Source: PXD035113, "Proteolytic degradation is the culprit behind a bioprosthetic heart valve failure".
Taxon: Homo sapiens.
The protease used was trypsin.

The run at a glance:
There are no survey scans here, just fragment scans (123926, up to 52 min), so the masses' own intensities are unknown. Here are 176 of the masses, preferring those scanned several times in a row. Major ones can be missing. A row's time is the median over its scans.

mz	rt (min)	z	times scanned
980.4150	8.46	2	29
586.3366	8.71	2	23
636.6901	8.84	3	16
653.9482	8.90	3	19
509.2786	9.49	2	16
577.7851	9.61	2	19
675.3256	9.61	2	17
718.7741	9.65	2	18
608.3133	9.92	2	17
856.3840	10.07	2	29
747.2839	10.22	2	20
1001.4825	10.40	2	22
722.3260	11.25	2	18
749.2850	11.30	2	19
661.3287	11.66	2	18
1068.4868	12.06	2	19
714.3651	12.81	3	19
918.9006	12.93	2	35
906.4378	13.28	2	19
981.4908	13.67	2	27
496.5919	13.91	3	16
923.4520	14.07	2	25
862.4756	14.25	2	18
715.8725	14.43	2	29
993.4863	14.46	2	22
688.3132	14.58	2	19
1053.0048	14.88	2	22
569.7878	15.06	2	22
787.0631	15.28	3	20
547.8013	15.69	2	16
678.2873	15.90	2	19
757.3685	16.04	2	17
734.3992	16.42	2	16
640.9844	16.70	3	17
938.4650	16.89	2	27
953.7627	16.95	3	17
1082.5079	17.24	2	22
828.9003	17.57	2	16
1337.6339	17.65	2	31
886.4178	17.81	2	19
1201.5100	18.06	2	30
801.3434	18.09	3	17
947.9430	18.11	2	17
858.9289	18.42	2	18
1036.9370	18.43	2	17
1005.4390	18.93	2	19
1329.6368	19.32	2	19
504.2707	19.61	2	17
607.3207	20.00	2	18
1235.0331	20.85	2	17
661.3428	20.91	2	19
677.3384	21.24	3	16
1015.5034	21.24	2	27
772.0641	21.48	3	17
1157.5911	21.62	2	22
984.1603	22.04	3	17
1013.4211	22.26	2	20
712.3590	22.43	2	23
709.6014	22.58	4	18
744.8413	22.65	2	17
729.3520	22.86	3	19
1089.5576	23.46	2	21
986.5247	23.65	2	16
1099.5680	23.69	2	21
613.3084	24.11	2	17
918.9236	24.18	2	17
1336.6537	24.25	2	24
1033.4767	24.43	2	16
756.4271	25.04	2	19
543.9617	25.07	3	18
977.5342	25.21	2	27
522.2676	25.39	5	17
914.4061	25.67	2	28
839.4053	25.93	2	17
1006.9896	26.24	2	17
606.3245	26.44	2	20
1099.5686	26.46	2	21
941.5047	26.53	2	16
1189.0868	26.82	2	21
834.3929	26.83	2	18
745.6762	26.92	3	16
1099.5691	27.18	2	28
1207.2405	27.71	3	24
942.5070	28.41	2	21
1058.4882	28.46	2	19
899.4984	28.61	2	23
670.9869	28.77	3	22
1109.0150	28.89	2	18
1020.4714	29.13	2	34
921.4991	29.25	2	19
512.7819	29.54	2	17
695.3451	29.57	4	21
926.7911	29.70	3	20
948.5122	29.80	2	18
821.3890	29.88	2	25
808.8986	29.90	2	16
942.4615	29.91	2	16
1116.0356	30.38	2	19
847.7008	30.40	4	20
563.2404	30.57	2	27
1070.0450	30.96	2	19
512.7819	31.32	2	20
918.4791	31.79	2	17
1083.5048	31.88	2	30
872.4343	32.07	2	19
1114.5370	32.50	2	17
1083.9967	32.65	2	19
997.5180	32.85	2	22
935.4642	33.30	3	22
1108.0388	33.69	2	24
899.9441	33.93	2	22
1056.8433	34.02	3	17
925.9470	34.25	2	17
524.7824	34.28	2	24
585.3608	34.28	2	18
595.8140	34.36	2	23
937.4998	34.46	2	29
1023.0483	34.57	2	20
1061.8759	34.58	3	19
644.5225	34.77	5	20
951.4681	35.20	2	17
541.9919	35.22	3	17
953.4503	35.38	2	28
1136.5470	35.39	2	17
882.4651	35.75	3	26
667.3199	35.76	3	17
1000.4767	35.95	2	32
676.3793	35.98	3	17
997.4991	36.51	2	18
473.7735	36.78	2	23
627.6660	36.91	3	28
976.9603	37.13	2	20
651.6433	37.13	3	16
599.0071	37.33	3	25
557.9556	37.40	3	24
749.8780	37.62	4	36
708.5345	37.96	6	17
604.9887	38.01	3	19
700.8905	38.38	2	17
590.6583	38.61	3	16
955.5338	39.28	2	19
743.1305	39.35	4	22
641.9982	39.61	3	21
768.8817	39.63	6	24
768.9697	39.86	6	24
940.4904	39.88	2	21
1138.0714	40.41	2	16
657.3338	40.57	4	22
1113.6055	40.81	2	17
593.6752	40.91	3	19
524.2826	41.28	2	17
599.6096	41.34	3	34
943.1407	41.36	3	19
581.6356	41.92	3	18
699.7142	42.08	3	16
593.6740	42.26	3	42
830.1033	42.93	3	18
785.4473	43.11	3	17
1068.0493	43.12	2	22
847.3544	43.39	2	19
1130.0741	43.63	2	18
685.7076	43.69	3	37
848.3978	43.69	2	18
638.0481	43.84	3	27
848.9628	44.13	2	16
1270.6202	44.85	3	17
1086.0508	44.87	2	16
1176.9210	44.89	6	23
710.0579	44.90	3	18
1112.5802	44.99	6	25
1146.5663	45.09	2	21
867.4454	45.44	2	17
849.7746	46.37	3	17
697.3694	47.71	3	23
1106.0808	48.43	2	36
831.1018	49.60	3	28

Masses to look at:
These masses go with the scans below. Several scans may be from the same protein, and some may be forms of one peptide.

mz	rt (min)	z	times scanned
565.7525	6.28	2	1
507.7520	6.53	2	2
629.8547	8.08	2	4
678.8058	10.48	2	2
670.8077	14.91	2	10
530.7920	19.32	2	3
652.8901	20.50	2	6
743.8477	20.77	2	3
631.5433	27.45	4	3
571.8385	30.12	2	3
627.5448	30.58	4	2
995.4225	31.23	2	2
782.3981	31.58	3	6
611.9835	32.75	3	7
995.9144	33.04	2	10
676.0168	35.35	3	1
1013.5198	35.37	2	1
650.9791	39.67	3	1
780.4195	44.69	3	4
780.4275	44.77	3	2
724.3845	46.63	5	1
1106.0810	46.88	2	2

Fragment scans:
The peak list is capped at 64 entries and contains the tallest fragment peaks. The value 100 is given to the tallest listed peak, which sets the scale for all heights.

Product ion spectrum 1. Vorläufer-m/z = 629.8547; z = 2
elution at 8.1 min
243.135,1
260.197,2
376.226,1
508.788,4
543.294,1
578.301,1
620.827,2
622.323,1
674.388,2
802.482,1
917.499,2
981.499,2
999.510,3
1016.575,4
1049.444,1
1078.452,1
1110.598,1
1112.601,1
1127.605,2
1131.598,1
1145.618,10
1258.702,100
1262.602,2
Identified fragments: 260.197 = y2 +LK; 674.388 = y6; 802.482 = y7 +K; 917.499 = y8 +D; 1016.575 = y9 +V; 508.788 = y9^2; 1145.618 = y10 +E; 243.135 = b2 +IE; 999.510 = b9; 1112.601 = b10 +L; 1127.605 = y10-H2O; 981.499 = b9-H2O; 1258.702 = precursor
Interpretation: IEVDKNGKDLK [0.99]
Source protein: Versican core protein (VCAN, P13611)

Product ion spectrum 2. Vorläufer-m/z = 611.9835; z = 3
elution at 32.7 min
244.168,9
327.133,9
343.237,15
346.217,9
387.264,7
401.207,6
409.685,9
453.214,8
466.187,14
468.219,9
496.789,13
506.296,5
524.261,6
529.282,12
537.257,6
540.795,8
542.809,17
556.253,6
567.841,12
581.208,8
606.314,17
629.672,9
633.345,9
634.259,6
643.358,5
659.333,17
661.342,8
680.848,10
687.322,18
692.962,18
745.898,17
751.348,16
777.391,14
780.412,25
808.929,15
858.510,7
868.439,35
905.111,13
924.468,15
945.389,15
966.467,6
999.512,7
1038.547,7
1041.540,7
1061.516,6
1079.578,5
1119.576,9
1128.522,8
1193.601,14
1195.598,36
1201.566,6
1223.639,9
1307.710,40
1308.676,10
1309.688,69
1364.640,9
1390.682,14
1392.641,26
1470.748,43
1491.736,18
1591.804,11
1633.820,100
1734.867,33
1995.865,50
Identified fragments: 244.168 = y2 +PK; 343.237 = y3 +V; 506.296 = y4 +Y; 643.358 = y5 +H; 780.412 = y6 +H; 1079.578 = y8 +WI; 1307.710 = y10 +LD; 1470.748 = y11 +Y; 1633.820 = y12 +Y; 1734.867 = y13 +T; 606.314 = precursor-NH3^3; 537.257 = int(HHYV)
Interpretation: VTYYLDWIHHYVPK [0.99]
Source protein: Tryptase beta-2 (TPSB2, P20231) (or a close relative)

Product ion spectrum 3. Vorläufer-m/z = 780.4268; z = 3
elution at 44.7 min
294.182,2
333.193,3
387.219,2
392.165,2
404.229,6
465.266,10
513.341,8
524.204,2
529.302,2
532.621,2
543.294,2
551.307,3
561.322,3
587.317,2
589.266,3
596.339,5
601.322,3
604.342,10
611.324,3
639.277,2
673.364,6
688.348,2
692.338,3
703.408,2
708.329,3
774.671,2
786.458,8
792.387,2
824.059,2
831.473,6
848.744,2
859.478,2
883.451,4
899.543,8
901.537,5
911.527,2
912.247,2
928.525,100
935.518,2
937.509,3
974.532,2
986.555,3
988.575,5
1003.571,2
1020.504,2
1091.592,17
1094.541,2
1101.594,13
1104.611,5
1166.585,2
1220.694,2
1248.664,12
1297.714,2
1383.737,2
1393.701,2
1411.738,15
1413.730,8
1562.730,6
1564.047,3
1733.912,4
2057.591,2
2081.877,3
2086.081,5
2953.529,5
Identified fragments: 333.193 = y2 +WK; 404.229 = y3 +A; 604.342 = y5 +TV; 703.408 = y6 +V; 831.473 = y8 +GA; 928.525 = y9 +P; 1091.592 = y10 +Y; 513.341 = b5; 673.364 = b6 +C(+57.02); 786.458 = b7 +L; 899.543 = b8 +I; 986.555 = b9 +S; 1101.594 = b10 +D; 551.307 = b10^2; 1248.664 = b11 +F; 1411.738 = b12 +Y; 587.317 = y5-NH3; 611.324 = y11-NH3^2; 1393.701 = b12-H2O; 1383.737 = a12
Interpretation: KATLVC(+57.02)LISDFYPGAVTVAWK [0.90]
Source protein: Immunoglobulin lambda constant 2 (IGLC2, P0DOY2) (or a close relative)

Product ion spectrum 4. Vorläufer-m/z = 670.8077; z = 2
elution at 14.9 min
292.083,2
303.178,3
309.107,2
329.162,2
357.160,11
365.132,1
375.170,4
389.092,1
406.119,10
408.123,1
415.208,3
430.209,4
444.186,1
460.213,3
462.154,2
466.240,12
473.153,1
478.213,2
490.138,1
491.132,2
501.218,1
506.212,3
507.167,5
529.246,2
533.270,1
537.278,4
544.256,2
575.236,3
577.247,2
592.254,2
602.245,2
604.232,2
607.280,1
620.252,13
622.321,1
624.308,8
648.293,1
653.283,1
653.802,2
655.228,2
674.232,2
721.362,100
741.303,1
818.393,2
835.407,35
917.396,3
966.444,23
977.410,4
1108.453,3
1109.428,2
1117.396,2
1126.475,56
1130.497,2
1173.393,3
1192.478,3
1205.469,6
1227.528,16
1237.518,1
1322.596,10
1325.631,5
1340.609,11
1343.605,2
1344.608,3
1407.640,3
Identified fragments: 303.178 = y2 +QR; 466.240 = y3 +Y; 537.278 = y4 +A; 624.308 = y5 +S; 721.362 = y6 +P; 835.407 = y7 +N; 966.444 = y8 +M; 1126.475 = y9 +C(+57.02); 1227.528 = y10 +T; 375.170 = b3 +ITC(+57.02); 506.212 = b4 +M; 620.252 = b5 +N; 607.280 = y5-NH3; 357.160 = b3-H2O; 602.245 = b5-H2O; 478.213 = a4; 592.254 = a5; 1340.609 = precursor; 406.119 = int(C(+57.02)MN); 507.167 = int(TC(+57.02)MN)
Interpretation: ITC(+57.02)MNPSAYQR [0.99]
Source protein: Versican core protein (VCAN, P13611)

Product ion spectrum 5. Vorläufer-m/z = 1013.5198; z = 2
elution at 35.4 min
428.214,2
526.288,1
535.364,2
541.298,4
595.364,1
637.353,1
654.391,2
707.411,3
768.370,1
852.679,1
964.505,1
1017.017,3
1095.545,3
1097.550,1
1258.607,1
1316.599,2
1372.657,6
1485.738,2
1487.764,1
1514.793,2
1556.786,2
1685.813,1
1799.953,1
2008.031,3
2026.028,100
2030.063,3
Identified fragments: 535.364 = y4; 707.411 = y6 +GD; 964.505 = y9 +AAD; 1095.545 = y10 +M; 1258.607 = y11 +Y; 1372.657 = y12 +N; 1485.738 = y13 +I; 1556.786 = y14 +A; 1685.813 = y15 +E; 541.298 = b5; 654.391 = b6 +I; 637.353 = b6-NH3; 2026.028 = precursor
Interpretation: LNLEAINYMAADGDFKIK [0.99]
Source protein: Galectin-1 (LGALS1, P09382)

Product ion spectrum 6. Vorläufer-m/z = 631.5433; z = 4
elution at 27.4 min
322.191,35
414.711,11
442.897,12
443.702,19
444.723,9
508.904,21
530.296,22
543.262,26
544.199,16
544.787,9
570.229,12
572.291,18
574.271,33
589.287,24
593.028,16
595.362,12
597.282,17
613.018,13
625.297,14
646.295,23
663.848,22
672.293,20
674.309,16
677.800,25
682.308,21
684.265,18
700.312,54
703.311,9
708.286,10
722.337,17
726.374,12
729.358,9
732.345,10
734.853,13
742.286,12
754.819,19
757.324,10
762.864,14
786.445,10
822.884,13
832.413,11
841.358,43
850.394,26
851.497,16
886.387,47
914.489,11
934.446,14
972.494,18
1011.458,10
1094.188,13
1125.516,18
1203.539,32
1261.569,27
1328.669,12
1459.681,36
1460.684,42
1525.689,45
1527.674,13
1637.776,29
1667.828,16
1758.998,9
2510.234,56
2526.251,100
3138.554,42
Identified fragments: 322.191 = y2 +FR; 574.271 = y4 +HD; 703.311 = y5 +E; 850.394 = y6 +F; 1125.516 = y8 +KM(+15.99); 677.800 = y10^2 +ND; 508.904 = y12^3 +GL; 1637.776 = y13 +I; 700.312 = b6; 886.387 = b7 +W; 443.702 = b7^2; 1203.539 = y19-H2O^2; 682.308 = b6-H2O
Interpretation: VGHDYQWIGLNDKM(+15.99)FEHDFR [0.90]
Source protein: Versican core protein (VCAN, P13611)

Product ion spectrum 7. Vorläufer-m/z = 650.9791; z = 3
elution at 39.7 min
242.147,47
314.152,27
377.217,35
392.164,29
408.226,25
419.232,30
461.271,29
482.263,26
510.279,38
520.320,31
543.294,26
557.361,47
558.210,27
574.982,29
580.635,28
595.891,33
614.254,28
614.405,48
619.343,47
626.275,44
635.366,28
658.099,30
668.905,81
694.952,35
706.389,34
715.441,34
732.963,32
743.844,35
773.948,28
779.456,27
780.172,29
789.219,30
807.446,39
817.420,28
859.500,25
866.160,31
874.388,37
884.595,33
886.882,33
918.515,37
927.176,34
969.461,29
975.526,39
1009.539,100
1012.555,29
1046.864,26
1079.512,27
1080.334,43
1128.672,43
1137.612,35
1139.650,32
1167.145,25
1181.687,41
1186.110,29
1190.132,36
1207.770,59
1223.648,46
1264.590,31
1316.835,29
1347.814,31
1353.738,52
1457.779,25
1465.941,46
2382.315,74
Identified fragments: -
Interpretation: none found

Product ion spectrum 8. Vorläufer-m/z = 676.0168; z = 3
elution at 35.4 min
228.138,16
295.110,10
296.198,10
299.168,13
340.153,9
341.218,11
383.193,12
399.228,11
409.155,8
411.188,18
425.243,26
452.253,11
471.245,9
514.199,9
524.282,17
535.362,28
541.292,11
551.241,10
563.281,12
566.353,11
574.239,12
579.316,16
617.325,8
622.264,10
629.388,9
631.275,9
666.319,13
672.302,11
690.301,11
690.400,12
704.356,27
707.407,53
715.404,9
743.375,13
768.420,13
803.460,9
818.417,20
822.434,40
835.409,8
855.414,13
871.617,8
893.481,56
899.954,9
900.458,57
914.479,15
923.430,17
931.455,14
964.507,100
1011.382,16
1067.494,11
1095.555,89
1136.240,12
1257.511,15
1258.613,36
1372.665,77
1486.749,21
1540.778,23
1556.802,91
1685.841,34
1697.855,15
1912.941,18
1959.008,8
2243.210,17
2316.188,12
Same neutral mass as scan 5, at another charge and at about the same time. The peaks in common include scan 5's y4, y6, y9, y10, y11, y12, y14 and y15.
Identified fragments: 535.362 = y4; 707.407 = y6 +GD; 822.434 = y7 +D; 893.481 = y8 +A; 964.507 = y9 +A; 1095.555 = y10 +M; 1258.613 = y11 +Y; 1372.665 = y12 +N; 743.375 = y13^2 +I; 1556.802 = y14 +A; 1685.841 = y15 +E; 899.954 = y16^2 +L; 1912.941 = y17 +N; 228.138 = b2 +LN; 341.218 = b3 +L; 541.292 = b5 +EA; 768.420 = b7 +IN; 452.253 = b4-H2O; 914.479 = b8-NH3; 931.455 = b17-H2O^2; 295.110 = int(YM); 409.155 = int(NYM)
Interpretation: LNLEAINYMAADGDFKIK [0.99]
Source protein: Galectin-1 (LGALS1, P09382)

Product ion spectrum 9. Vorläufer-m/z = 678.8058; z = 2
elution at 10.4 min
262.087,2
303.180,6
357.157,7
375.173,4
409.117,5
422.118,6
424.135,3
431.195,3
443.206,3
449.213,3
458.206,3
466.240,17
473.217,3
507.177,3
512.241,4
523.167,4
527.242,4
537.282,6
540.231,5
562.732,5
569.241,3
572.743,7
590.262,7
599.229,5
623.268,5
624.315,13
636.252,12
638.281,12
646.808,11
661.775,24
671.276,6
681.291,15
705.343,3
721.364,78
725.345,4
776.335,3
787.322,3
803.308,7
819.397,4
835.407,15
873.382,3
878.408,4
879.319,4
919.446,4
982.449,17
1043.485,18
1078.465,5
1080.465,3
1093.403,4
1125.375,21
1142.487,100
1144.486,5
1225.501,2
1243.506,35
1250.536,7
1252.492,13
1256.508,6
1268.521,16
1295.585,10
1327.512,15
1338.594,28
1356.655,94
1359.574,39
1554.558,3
Against scan 4, this peptide measures about 16.00 Da heavier. The peaks in common include scan 4's b3, y2, y3, y4, y5, y6 and y7. Moved by the same mass: that scan's b5 to 636.252, y8 to 982.449, y9 to 1142.487.
Identified fragments: 303.180 = y2 +QR; 466.240 = y3 +Y; 537.282 = y4 +A; 624.315 = y5 +S; 721.364 = y6 +P; 835.407 = y7 +N; 982.449 = y8 +M(+15.99); 1142.487 = y9 +C(+57.02); 375.173 = b3 +ITC(+57.02); 636.252 = b5 +M(+15.99)N; 449.213 = y3-NH3; 803.308 = b7-NH3; 646.808 = precursor-CH4SO^2; 262.087 = int(TC(+57.02)); 422.118 = int(C(+57.02)M(+15.99)N); 523.167 = int(TC(+57.02)M(+15.99)N)
Interpretation: ITC(+57.02)M(+15.99)NPSAYQR [0.99]
Source protein: Versican core protein (VCAN, P13611)

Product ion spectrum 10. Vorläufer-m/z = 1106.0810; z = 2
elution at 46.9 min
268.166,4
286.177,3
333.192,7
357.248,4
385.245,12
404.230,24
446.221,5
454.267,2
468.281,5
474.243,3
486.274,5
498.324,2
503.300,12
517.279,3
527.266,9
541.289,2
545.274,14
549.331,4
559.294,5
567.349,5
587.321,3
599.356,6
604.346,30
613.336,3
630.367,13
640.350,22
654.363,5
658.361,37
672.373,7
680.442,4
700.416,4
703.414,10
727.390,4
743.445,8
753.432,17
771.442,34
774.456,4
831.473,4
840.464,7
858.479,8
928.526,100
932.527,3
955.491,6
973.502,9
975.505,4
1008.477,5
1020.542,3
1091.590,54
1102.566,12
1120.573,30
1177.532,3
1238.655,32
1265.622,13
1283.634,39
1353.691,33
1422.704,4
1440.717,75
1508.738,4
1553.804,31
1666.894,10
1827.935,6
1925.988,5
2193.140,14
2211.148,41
Against scan 3, the neutral mass is about 128.11 Da lighter. Recurring here: that scan's y2, y3, y5, y6, y8, y9 and y10. Moved by the same mass: scan 3's b7 to 658.361 (b6 here), b8 to 771.442 (b7 here), b10 to 973.502 (b9 here), b11 to 1120.573 (b10 here), b12 to 1283.634 (b11 here).
Identified fragments: 333.192 = y2 +WK; 404.230 = y3 +A; 503.300 = y4 +V; 604.346 = y5 +T; 703.414 = y6 +V; 774.456 = y7 +A; 831.473 = y8 +G; 928.526 = y9 +P; 1091.590 = y10 +Y; 1238.655 = y11 +F; 1353.691 = y12 +D; 1440.717 = y13 +S; 1553.804 = y14 +I; 1666.894 = y15 +L; 1925.988 = y17 +VC(+57.02); 286.177 = b3 +ATL; 385.245 = b4 +V; 545.274 = b5 +C(+57.02); 658.361 = b6 +L; 771.442 = b7 +I; 858.479 = b8 +S; 973.502 = b9 +D; 1120.573 = b10 +F; 1283.634 = b11 +Y; 1508.738 = b14 +PGA; 486.274 = y4-NH3; 587.321 = y5-NH3; 1422.704 = y13-H2O; 268.166 = b3-H2O; 527.266 = b5-H2O; 640.350 = b6-H2O; 753.432 = b7-H2O; 840.464 = b8-H2O; 955.491 = b9-H2O; 1102.566 = b10-H2O; 1265.622 = b11-H2O; 357.248 = a4; 517.279 = a5; 630.367 = a6; 743.445 = a7; 2211.148 = precursor
Interpretation: ATLVC(+57.02)LISDFYPGAVTVAWK [0.99]
Source protein: Immunoglobulin lambda constant 2 (IGLC2, P0DOY2) (or a close relative)

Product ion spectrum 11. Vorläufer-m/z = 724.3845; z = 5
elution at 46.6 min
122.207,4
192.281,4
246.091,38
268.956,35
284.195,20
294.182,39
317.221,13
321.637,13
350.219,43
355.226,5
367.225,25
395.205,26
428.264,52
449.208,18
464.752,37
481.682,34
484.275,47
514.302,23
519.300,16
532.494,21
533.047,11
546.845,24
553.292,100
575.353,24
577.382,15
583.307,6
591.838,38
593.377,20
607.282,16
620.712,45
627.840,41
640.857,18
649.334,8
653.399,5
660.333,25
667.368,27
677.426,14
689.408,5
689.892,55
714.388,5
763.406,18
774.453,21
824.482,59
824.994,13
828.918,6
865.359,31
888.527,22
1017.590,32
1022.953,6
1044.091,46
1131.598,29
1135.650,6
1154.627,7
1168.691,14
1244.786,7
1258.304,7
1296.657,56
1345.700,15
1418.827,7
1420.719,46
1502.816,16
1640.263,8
Identified fragments: -
Interpretation: unidentified

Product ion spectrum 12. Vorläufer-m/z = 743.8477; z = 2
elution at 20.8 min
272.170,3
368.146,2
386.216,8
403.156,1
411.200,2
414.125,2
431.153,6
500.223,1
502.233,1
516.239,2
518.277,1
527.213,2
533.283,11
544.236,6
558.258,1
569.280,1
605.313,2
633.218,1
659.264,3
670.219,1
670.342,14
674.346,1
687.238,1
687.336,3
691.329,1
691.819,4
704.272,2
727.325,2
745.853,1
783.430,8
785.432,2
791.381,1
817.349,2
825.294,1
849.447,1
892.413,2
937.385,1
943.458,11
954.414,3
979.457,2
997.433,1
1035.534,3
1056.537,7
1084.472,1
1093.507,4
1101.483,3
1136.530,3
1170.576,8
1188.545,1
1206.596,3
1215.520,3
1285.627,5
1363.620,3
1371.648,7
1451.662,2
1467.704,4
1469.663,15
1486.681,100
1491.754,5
Identified fragments: 272.170 = y2 +PR; 386.216 = y3 +N; 533.283 = y4 +F; 670.342 = y5 +H; 783.430 = y6 +L; 943.458 = y7 +C(+57.02); 1056.537 = y8 +L; 1170.576 = y9 +N; 1371.648 = y11 +SN; 431.153 = b4; 544.236 = b5 +L; 704.272 = b6 +C(+57.02); 817.349 = b7 +L; 954.414 = b8 +H; 1101.483 = b9 +F; 1215.520 = b10 +N; 414.125 = b4-NH3; 527.213 = b5-NH3; 687.238 = b6-NH3; 937.385 = b8-NH3; 1084.472 = b9-NH3; 403.156 = a4; 516.239 = a5; 1486.681 = precursor
Interpretation: DSNNLC(+57.02)LHFNPR [0.99]
Source protein: Galectin-1 (LGALS1, P09382)

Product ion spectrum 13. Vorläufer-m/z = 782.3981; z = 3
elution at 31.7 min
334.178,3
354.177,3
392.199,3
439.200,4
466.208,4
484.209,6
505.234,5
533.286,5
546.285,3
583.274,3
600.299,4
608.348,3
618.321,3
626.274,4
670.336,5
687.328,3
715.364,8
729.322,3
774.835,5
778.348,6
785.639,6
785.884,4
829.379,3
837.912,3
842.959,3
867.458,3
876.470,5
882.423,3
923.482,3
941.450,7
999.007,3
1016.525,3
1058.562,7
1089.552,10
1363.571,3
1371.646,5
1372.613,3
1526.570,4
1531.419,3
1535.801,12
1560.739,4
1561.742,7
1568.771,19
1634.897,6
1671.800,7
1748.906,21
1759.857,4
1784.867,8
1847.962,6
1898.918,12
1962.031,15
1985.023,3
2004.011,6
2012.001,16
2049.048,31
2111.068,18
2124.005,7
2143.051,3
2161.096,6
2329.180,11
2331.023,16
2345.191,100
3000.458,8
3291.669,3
Compared with scan 12, the neutral mass is about 858.49 Da heavier. Shared peaks include scan 12's y4, y5 and y11.
Identified fragments: 533.286 = y4; 670.336 = y5 +H; 1371.646 = y11; 1671.800 = y14 +GKD; 1784.867 = y15 +L; 1898.918 = y16 +N; 2012.001 = y17 +L; 2111.068 = y18 +V; 334.178 = b3 +SFV; 941.450 = y16-NH3^2
Interpretation: SFVLNLGKDSNNLC(+57.02)LHFNPR [0.90]
Source protein: Galectin-1 (LGALS1, P09382)

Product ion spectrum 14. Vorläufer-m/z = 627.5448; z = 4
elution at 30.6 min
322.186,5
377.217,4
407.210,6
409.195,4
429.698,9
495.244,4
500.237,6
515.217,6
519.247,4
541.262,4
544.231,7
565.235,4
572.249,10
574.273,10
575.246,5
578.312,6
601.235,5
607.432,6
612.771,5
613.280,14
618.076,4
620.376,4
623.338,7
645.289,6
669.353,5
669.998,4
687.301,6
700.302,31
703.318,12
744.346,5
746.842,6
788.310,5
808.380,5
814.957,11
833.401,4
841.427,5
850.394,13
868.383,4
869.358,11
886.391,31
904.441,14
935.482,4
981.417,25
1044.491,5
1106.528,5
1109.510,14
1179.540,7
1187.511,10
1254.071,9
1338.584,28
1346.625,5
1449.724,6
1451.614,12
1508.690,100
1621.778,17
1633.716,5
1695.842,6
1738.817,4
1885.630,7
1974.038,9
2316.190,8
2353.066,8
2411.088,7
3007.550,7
Compared with scan 6, this peptide measures about 15.99 Da lighter. Shared peaks include scan 6's b6, b7, y2, y4, y5 and y6. Shifted by that mass: scan 6's y8 to 1109.510, y13 to 1621.778.
Identified fragments: 322.186 = y2 +FR; 574.273 = y4 +HD; 703.318 = y5 +E; 850.394 = y6 +F; 981.417 = y7 +M; 1109.510 = y8 +K; 612.771 = y9^2 +D; 1338.584 = y10 +N; 1508.690 = y12 +GL; 1621.778 = y13 +I; 541.262 = y13^3; 904.441 = y14^2 +W; 572.249 = b5; 700.302 = b6 +Q; 886.391 = b7 +W; 500.237 = b8^2 +I; 645.289 = b16^3; 868.383 = b7-H2O; 869.358 = b7-NH3; 1254.071 = precursor^2; 407.210 = int(KMF)
Interpretation: VGHDYQWIGLNDKMFEHDFR [0.99]
Source protein: Versican core protein (VCAN, P13611)

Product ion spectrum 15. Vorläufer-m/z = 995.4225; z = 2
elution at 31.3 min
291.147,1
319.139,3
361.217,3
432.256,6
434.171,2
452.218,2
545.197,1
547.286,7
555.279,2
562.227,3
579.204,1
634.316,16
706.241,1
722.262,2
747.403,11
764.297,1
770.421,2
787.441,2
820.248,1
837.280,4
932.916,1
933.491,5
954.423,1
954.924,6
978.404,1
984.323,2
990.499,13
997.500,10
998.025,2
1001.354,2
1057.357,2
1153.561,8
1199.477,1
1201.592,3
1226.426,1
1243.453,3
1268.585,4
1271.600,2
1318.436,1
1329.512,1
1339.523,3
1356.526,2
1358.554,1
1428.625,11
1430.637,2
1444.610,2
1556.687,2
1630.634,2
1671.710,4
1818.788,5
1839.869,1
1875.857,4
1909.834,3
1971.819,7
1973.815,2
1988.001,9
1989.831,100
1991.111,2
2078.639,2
Identified fragments: 361.217 = y3 +SVR; 432.256 = y4 +A; 547.286 = y5 +D; 634.316 = y6 +S; 747.403 = y7 +L; 933.491 = y8 +W; 990.499 = y9 +G; 1153.561 = y10 +Y; 1268.585 = y11 +D; 1428.625 = y12 +C(+57.02); 1556.687 = y13 +Q; 1671.710 = y14 +D; 1818.788 = y15 +F; 319.139 = b3 +NGF; 434.171 = b4 +D; 562.227 = b5 +Q; 722.262 = b6 +C(+57.02); 837.280 = b7 +D; 1057.357 = b9 +YG; 1243.453 = b10 +W; 1356.526 = b11 +L; 545.197 = b5-NH3; 820.248 = b7-NH3; 1226.426 = b10-NH3; 1339.523 = b11-NH3; 291.147 = a3; 1989.831 = precursor
Interpretation: NGFDQC(+57.02)DYGWLSDASVR [0.99]
Source protein: Versican core protein (VCAN, P13611)

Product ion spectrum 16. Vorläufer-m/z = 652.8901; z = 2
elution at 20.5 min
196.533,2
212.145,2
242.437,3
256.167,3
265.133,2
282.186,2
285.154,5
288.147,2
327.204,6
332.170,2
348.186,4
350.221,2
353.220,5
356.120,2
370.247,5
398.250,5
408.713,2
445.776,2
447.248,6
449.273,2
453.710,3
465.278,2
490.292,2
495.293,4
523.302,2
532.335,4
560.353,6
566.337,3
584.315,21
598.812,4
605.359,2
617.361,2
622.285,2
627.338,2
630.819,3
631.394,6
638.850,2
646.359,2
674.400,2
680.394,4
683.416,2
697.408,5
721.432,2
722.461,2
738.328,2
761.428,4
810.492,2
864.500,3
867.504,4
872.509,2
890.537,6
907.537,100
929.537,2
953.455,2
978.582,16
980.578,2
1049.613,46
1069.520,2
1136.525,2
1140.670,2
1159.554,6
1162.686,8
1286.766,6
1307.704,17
Identified fragments: 348.186 = y3 +NSK; 447.248 = y4 +V; 584.315 = y5 +H; 697.408 = y6 +L; 810.492 = y7 +I; 907.537 = y8 +P; 978.582 = y9 +A; 1049.613 = y10 +A; 1162.686 = y11 +I; 617.361 = y12^2 +A; 256.167 = b3 +AAI; 327.204 = b4 +A; 495.293 = b6 +AP; 1140.670 = b12-H2O; 350.221 = int(LHV); 353.220 = int(IAAP); 560.353 = int(PILHV); 674.400 = int(PILHVN)
Interpretation: AAIAAPILHVNSK [0.99]
Source protein: Glutathione hydrolase 5 proenzyme (GGT5, P36269)

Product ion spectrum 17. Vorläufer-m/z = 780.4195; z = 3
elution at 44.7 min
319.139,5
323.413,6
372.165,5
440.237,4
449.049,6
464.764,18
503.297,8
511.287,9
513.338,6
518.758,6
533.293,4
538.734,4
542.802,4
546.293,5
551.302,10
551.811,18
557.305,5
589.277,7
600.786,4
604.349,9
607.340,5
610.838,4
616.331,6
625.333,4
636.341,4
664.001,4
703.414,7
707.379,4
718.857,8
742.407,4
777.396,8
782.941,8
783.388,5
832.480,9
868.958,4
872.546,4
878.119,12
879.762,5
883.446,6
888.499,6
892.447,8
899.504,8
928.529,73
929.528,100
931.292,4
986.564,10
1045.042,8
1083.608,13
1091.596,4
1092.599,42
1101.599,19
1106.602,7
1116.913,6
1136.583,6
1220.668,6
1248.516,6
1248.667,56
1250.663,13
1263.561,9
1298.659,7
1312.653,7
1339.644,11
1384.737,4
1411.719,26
Same precursor as scan 3 and at about the same time. The peaks in common include scan 3's b10, b10^2, b11, b12, y5, y6, y9 and y10.
Identified fragments: 503.297 = y4; 604.349 = y5 +T; 703.414 = y6 +V; 928.529 = y9 +PGA; 464.764 = y9^2; 1091.596 = y10 +Y; 546.293 = y10^2; 777.396 = y14^2; 513.338 = b5; 986.564 = b9; 1101.599 = b10 +D; 551.302 = b10^2; 1248.667 = b11 +F; 1411.719 = b12 +Y; 1220.668 = y11-H2O; 610.838 = y11-H2O^2; 1083.608 = b10-H2O; 616.331 = b11-NH3^2
Interpretation: KATLVC(+57.02)LISDFYPGAVTVAWK [0.90]
Source protein: Immunoglobulin lambda constant 2 (IGLC2, P0DOY2) (or a close relative)

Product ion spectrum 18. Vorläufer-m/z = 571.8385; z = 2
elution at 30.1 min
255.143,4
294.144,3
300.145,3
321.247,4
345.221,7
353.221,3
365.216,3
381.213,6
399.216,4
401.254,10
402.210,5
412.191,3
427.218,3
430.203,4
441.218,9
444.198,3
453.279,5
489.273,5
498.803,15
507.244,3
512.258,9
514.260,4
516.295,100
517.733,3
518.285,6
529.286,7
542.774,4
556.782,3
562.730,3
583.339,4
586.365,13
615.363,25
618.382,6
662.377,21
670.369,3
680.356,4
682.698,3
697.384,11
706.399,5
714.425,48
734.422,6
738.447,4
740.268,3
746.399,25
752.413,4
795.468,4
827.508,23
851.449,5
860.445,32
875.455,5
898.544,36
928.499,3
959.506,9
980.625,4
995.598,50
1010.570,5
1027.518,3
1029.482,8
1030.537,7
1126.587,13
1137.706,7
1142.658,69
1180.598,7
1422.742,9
Identified fragments: 586.365 = y5; 714.425 = y6 +Q; 827.508 = y7 +I; 898.544 = y8 +A; 995.598 = y9 +P; 1142.658 = precursor
Interpretation: FPAIQNLALR [0.99]
Source protein: Monocyte differentiation antigen CD14 (CD14, P08571)

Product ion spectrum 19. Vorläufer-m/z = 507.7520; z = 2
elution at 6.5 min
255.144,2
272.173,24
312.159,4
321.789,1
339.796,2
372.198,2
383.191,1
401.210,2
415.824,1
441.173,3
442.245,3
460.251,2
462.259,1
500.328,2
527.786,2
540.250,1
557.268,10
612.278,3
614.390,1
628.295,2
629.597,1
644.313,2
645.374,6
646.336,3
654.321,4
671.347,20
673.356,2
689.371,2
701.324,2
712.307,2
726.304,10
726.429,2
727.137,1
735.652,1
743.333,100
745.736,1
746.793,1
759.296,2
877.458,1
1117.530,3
Identified fragments: 272.173 = y2 +PR; 442.245 = b4; 557.268 = b5 +D; 628.295 = b6 +A; 743.333 = b7 +D; 255.144 = y2-NH3; 540.250 = b5-NH3; 726.304 = b7-NH3
Interpretation: RVDADADPR [0.99]
Source protein: Monocyte differentiation antigen CD14 (CD14, P08571)

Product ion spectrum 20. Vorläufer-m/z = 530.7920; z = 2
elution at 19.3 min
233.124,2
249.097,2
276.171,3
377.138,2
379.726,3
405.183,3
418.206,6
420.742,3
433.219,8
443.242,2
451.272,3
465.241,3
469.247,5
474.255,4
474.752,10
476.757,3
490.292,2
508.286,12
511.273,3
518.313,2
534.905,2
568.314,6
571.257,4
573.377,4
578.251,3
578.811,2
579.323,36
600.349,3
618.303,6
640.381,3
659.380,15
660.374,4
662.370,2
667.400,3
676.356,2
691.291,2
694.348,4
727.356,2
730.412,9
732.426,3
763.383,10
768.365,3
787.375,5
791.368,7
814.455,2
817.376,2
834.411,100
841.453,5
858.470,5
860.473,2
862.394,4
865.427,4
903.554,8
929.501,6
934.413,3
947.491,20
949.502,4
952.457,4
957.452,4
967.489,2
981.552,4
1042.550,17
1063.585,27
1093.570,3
Identified fragments: 451.272 = y3 +LYR; 508.286 = y4 +G; 579.323 = y5 +A; 694.348 = y6 +D; 763.383 = y7 +S(-18.01); 834.411 = y8 +A; 947.491 = y9 +L; 474.255 = y9^2; 817.376 = y8-NH3; 929.501 = y9-H2O; 465.241 = y9-H2O^2
Interpretation: LLAS(-18.01)DAGLYR [0.85] / another sequence or form [0.15]
Source protein: Versican core protein (VCAN, P13611)

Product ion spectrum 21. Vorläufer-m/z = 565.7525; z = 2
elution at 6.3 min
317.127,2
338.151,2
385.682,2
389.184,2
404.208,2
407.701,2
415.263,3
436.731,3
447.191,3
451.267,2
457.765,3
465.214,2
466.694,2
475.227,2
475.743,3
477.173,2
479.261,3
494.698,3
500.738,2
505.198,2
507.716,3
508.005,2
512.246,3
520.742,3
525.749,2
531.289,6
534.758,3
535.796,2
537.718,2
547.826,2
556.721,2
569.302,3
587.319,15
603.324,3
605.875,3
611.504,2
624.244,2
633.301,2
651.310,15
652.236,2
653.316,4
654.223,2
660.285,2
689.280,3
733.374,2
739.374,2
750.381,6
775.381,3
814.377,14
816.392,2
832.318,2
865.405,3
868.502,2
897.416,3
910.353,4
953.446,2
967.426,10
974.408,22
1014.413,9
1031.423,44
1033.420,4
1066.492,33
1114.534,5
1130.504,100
Identified fragments: 479.261 = y4; 651.310 = y6 +GD; 814.377 = y7 +Y; 974.408 = y8 +C(+57.02); 1031.423 = y9 +G; 317.127 = b3 +VGC(+57.02); 652.236 = b6 +YGD; 415.263 = y4-CH4SO; 633.301 = y6-H2O; 967.426 = y9-CH4SO; 624.244 = a6
Interpretation: VGC(+57.02)YGDKM(+15.99)GK [0.99]
Source protein: Versican core protein (VCAN, P13611)

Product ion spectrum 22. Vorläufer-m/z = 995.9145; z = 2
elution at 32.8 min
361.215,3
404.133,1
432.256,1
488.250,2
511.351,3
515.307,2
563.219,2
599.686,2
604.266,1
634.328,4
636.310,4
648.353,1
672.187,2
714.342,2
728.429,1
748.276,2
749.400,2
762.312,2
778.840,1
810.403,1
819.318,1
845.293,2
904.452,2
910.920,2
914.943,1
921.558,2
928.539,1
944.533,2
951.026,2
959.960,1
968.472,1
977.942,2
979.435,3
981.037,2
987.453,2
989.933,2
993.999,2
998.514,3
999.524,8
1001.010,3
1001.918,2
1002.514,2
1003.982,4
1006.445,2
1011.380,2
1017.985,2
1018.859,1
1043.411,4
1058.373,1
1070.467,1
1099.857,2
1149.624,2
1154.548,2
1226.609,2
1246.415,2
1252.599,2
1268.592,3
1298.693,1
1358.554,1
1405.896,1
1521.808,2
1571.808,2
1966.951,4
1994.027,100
Compared with scan 15, this peptide measures about 0.98 Da heavier. Shared peaks include that scan's y3, y4, y6 and y11. Moved by the same mass: scan 15's b5 to 563.219.
Identified fragments: 361.215 = y3 +SVR; 432.256 = y4 +A; 634.328 = y6 +SD; 1268.592 = y11; 778.840 = y13^2 +QC(+57.02); 563.219 = b5; 1058.373 = b9
Interpretation: N(+0.98)GFDQC(+57.02)DYGWLSDASVR [0.55] / another sequence or form [0.45]
Source protein: Versican core protein (VCAN, P13611), if the peptide is right

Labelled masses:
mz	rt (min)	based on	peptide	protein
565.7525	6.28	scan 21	VGC(+57.02)YGDKM(+15.99)GK	VCAN
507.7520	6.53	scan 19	RVDADADPR	CD14
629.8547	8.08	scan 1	IEVDKNGKDLK	VCAN
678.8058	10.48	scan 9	ITC(+57.02)M(+15.99)NPSAYQR	VCAN
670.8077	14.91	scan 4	ITC(+57.02)MNPSAYQR	VCAN
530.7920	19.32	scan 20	LLAS(-18.01)DAGLYR	VCAN
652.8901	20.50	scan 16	AAIAAPILHVNSK	GGT5
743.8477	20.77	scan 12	DSNNLC(+57.02)LHFNPR	LGALS1
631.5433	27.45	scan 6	VGHDYQWIGLNDKM(+15.99)FEHDFR	VCAN
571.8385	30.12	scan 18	FPAIQNLALR	CD14
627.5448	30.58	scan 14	VGHDYQWIGLNDKMFEHDFR	VCAN
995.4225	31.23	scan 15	NGFDQC(+57.02)DYGWLSDASVR	VCAN
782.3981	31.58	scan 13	SFVLNLGKDSNNLC(+57.02)LHFNPR	LGALS1
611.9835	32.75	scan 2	VTYYLDWIHHYVPK	TPSB2 (or a close relative)
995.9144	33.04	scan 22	N(+0.98)GFDQC(+57.02)DYGWLSDASVR (uncertain)	VCAN, if the peptide is right
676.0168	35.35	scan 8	LNLEAINYMAADGDFKIK	LGALS1
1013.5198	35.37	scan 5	LNLEAINYMAADGDFKIK	LGALS1
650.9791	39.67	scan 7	unknown	-
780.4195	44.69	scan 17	KATLVC(+57.02)LISDFYPGAVTVAWK	IGLC2 (or a close relative)
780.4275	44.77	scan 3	KATLVC(+57.02)LISDFYPGAVTVAWK	IGLC2 (or a close relative)
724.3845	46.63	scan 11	unknown	-
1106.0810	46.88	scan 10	ATLVC(+57.02)LISDFYPGAVTVAWK	IGLC2 (or a close relative)

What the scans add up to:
- Scans 1, 4, 6, 9, 14, 15, 20 and 21: 6 peptides of Versican core protein (VCAN, P13611). These scans cover residues 69-79, 120-129, 215-224, 289-305, 3219-3238 and 3350-3360 of its 3396 residues. Scan 22 may belong here too.
- Scans 3, 10 and 17: 2 peptides of Immunoglobulin lambda constant 2 (IGLC2, P0DOY2). These scans cover residues 23-43 of its 106 residues. Each could also come from a close relative.
- Scans 5, 8, 12 and 13: 3 peptides of Galectin-1 (LGALS1, P09382). These scans cover residues 30-49 and 113-130 of its 135 residues.
- Scans 18 and 19: 2 peptides of Monocyte differentiation antigen CD14 (CD14, P08571). These scans cover residues 72-80 and 221-230 of its 375 residues.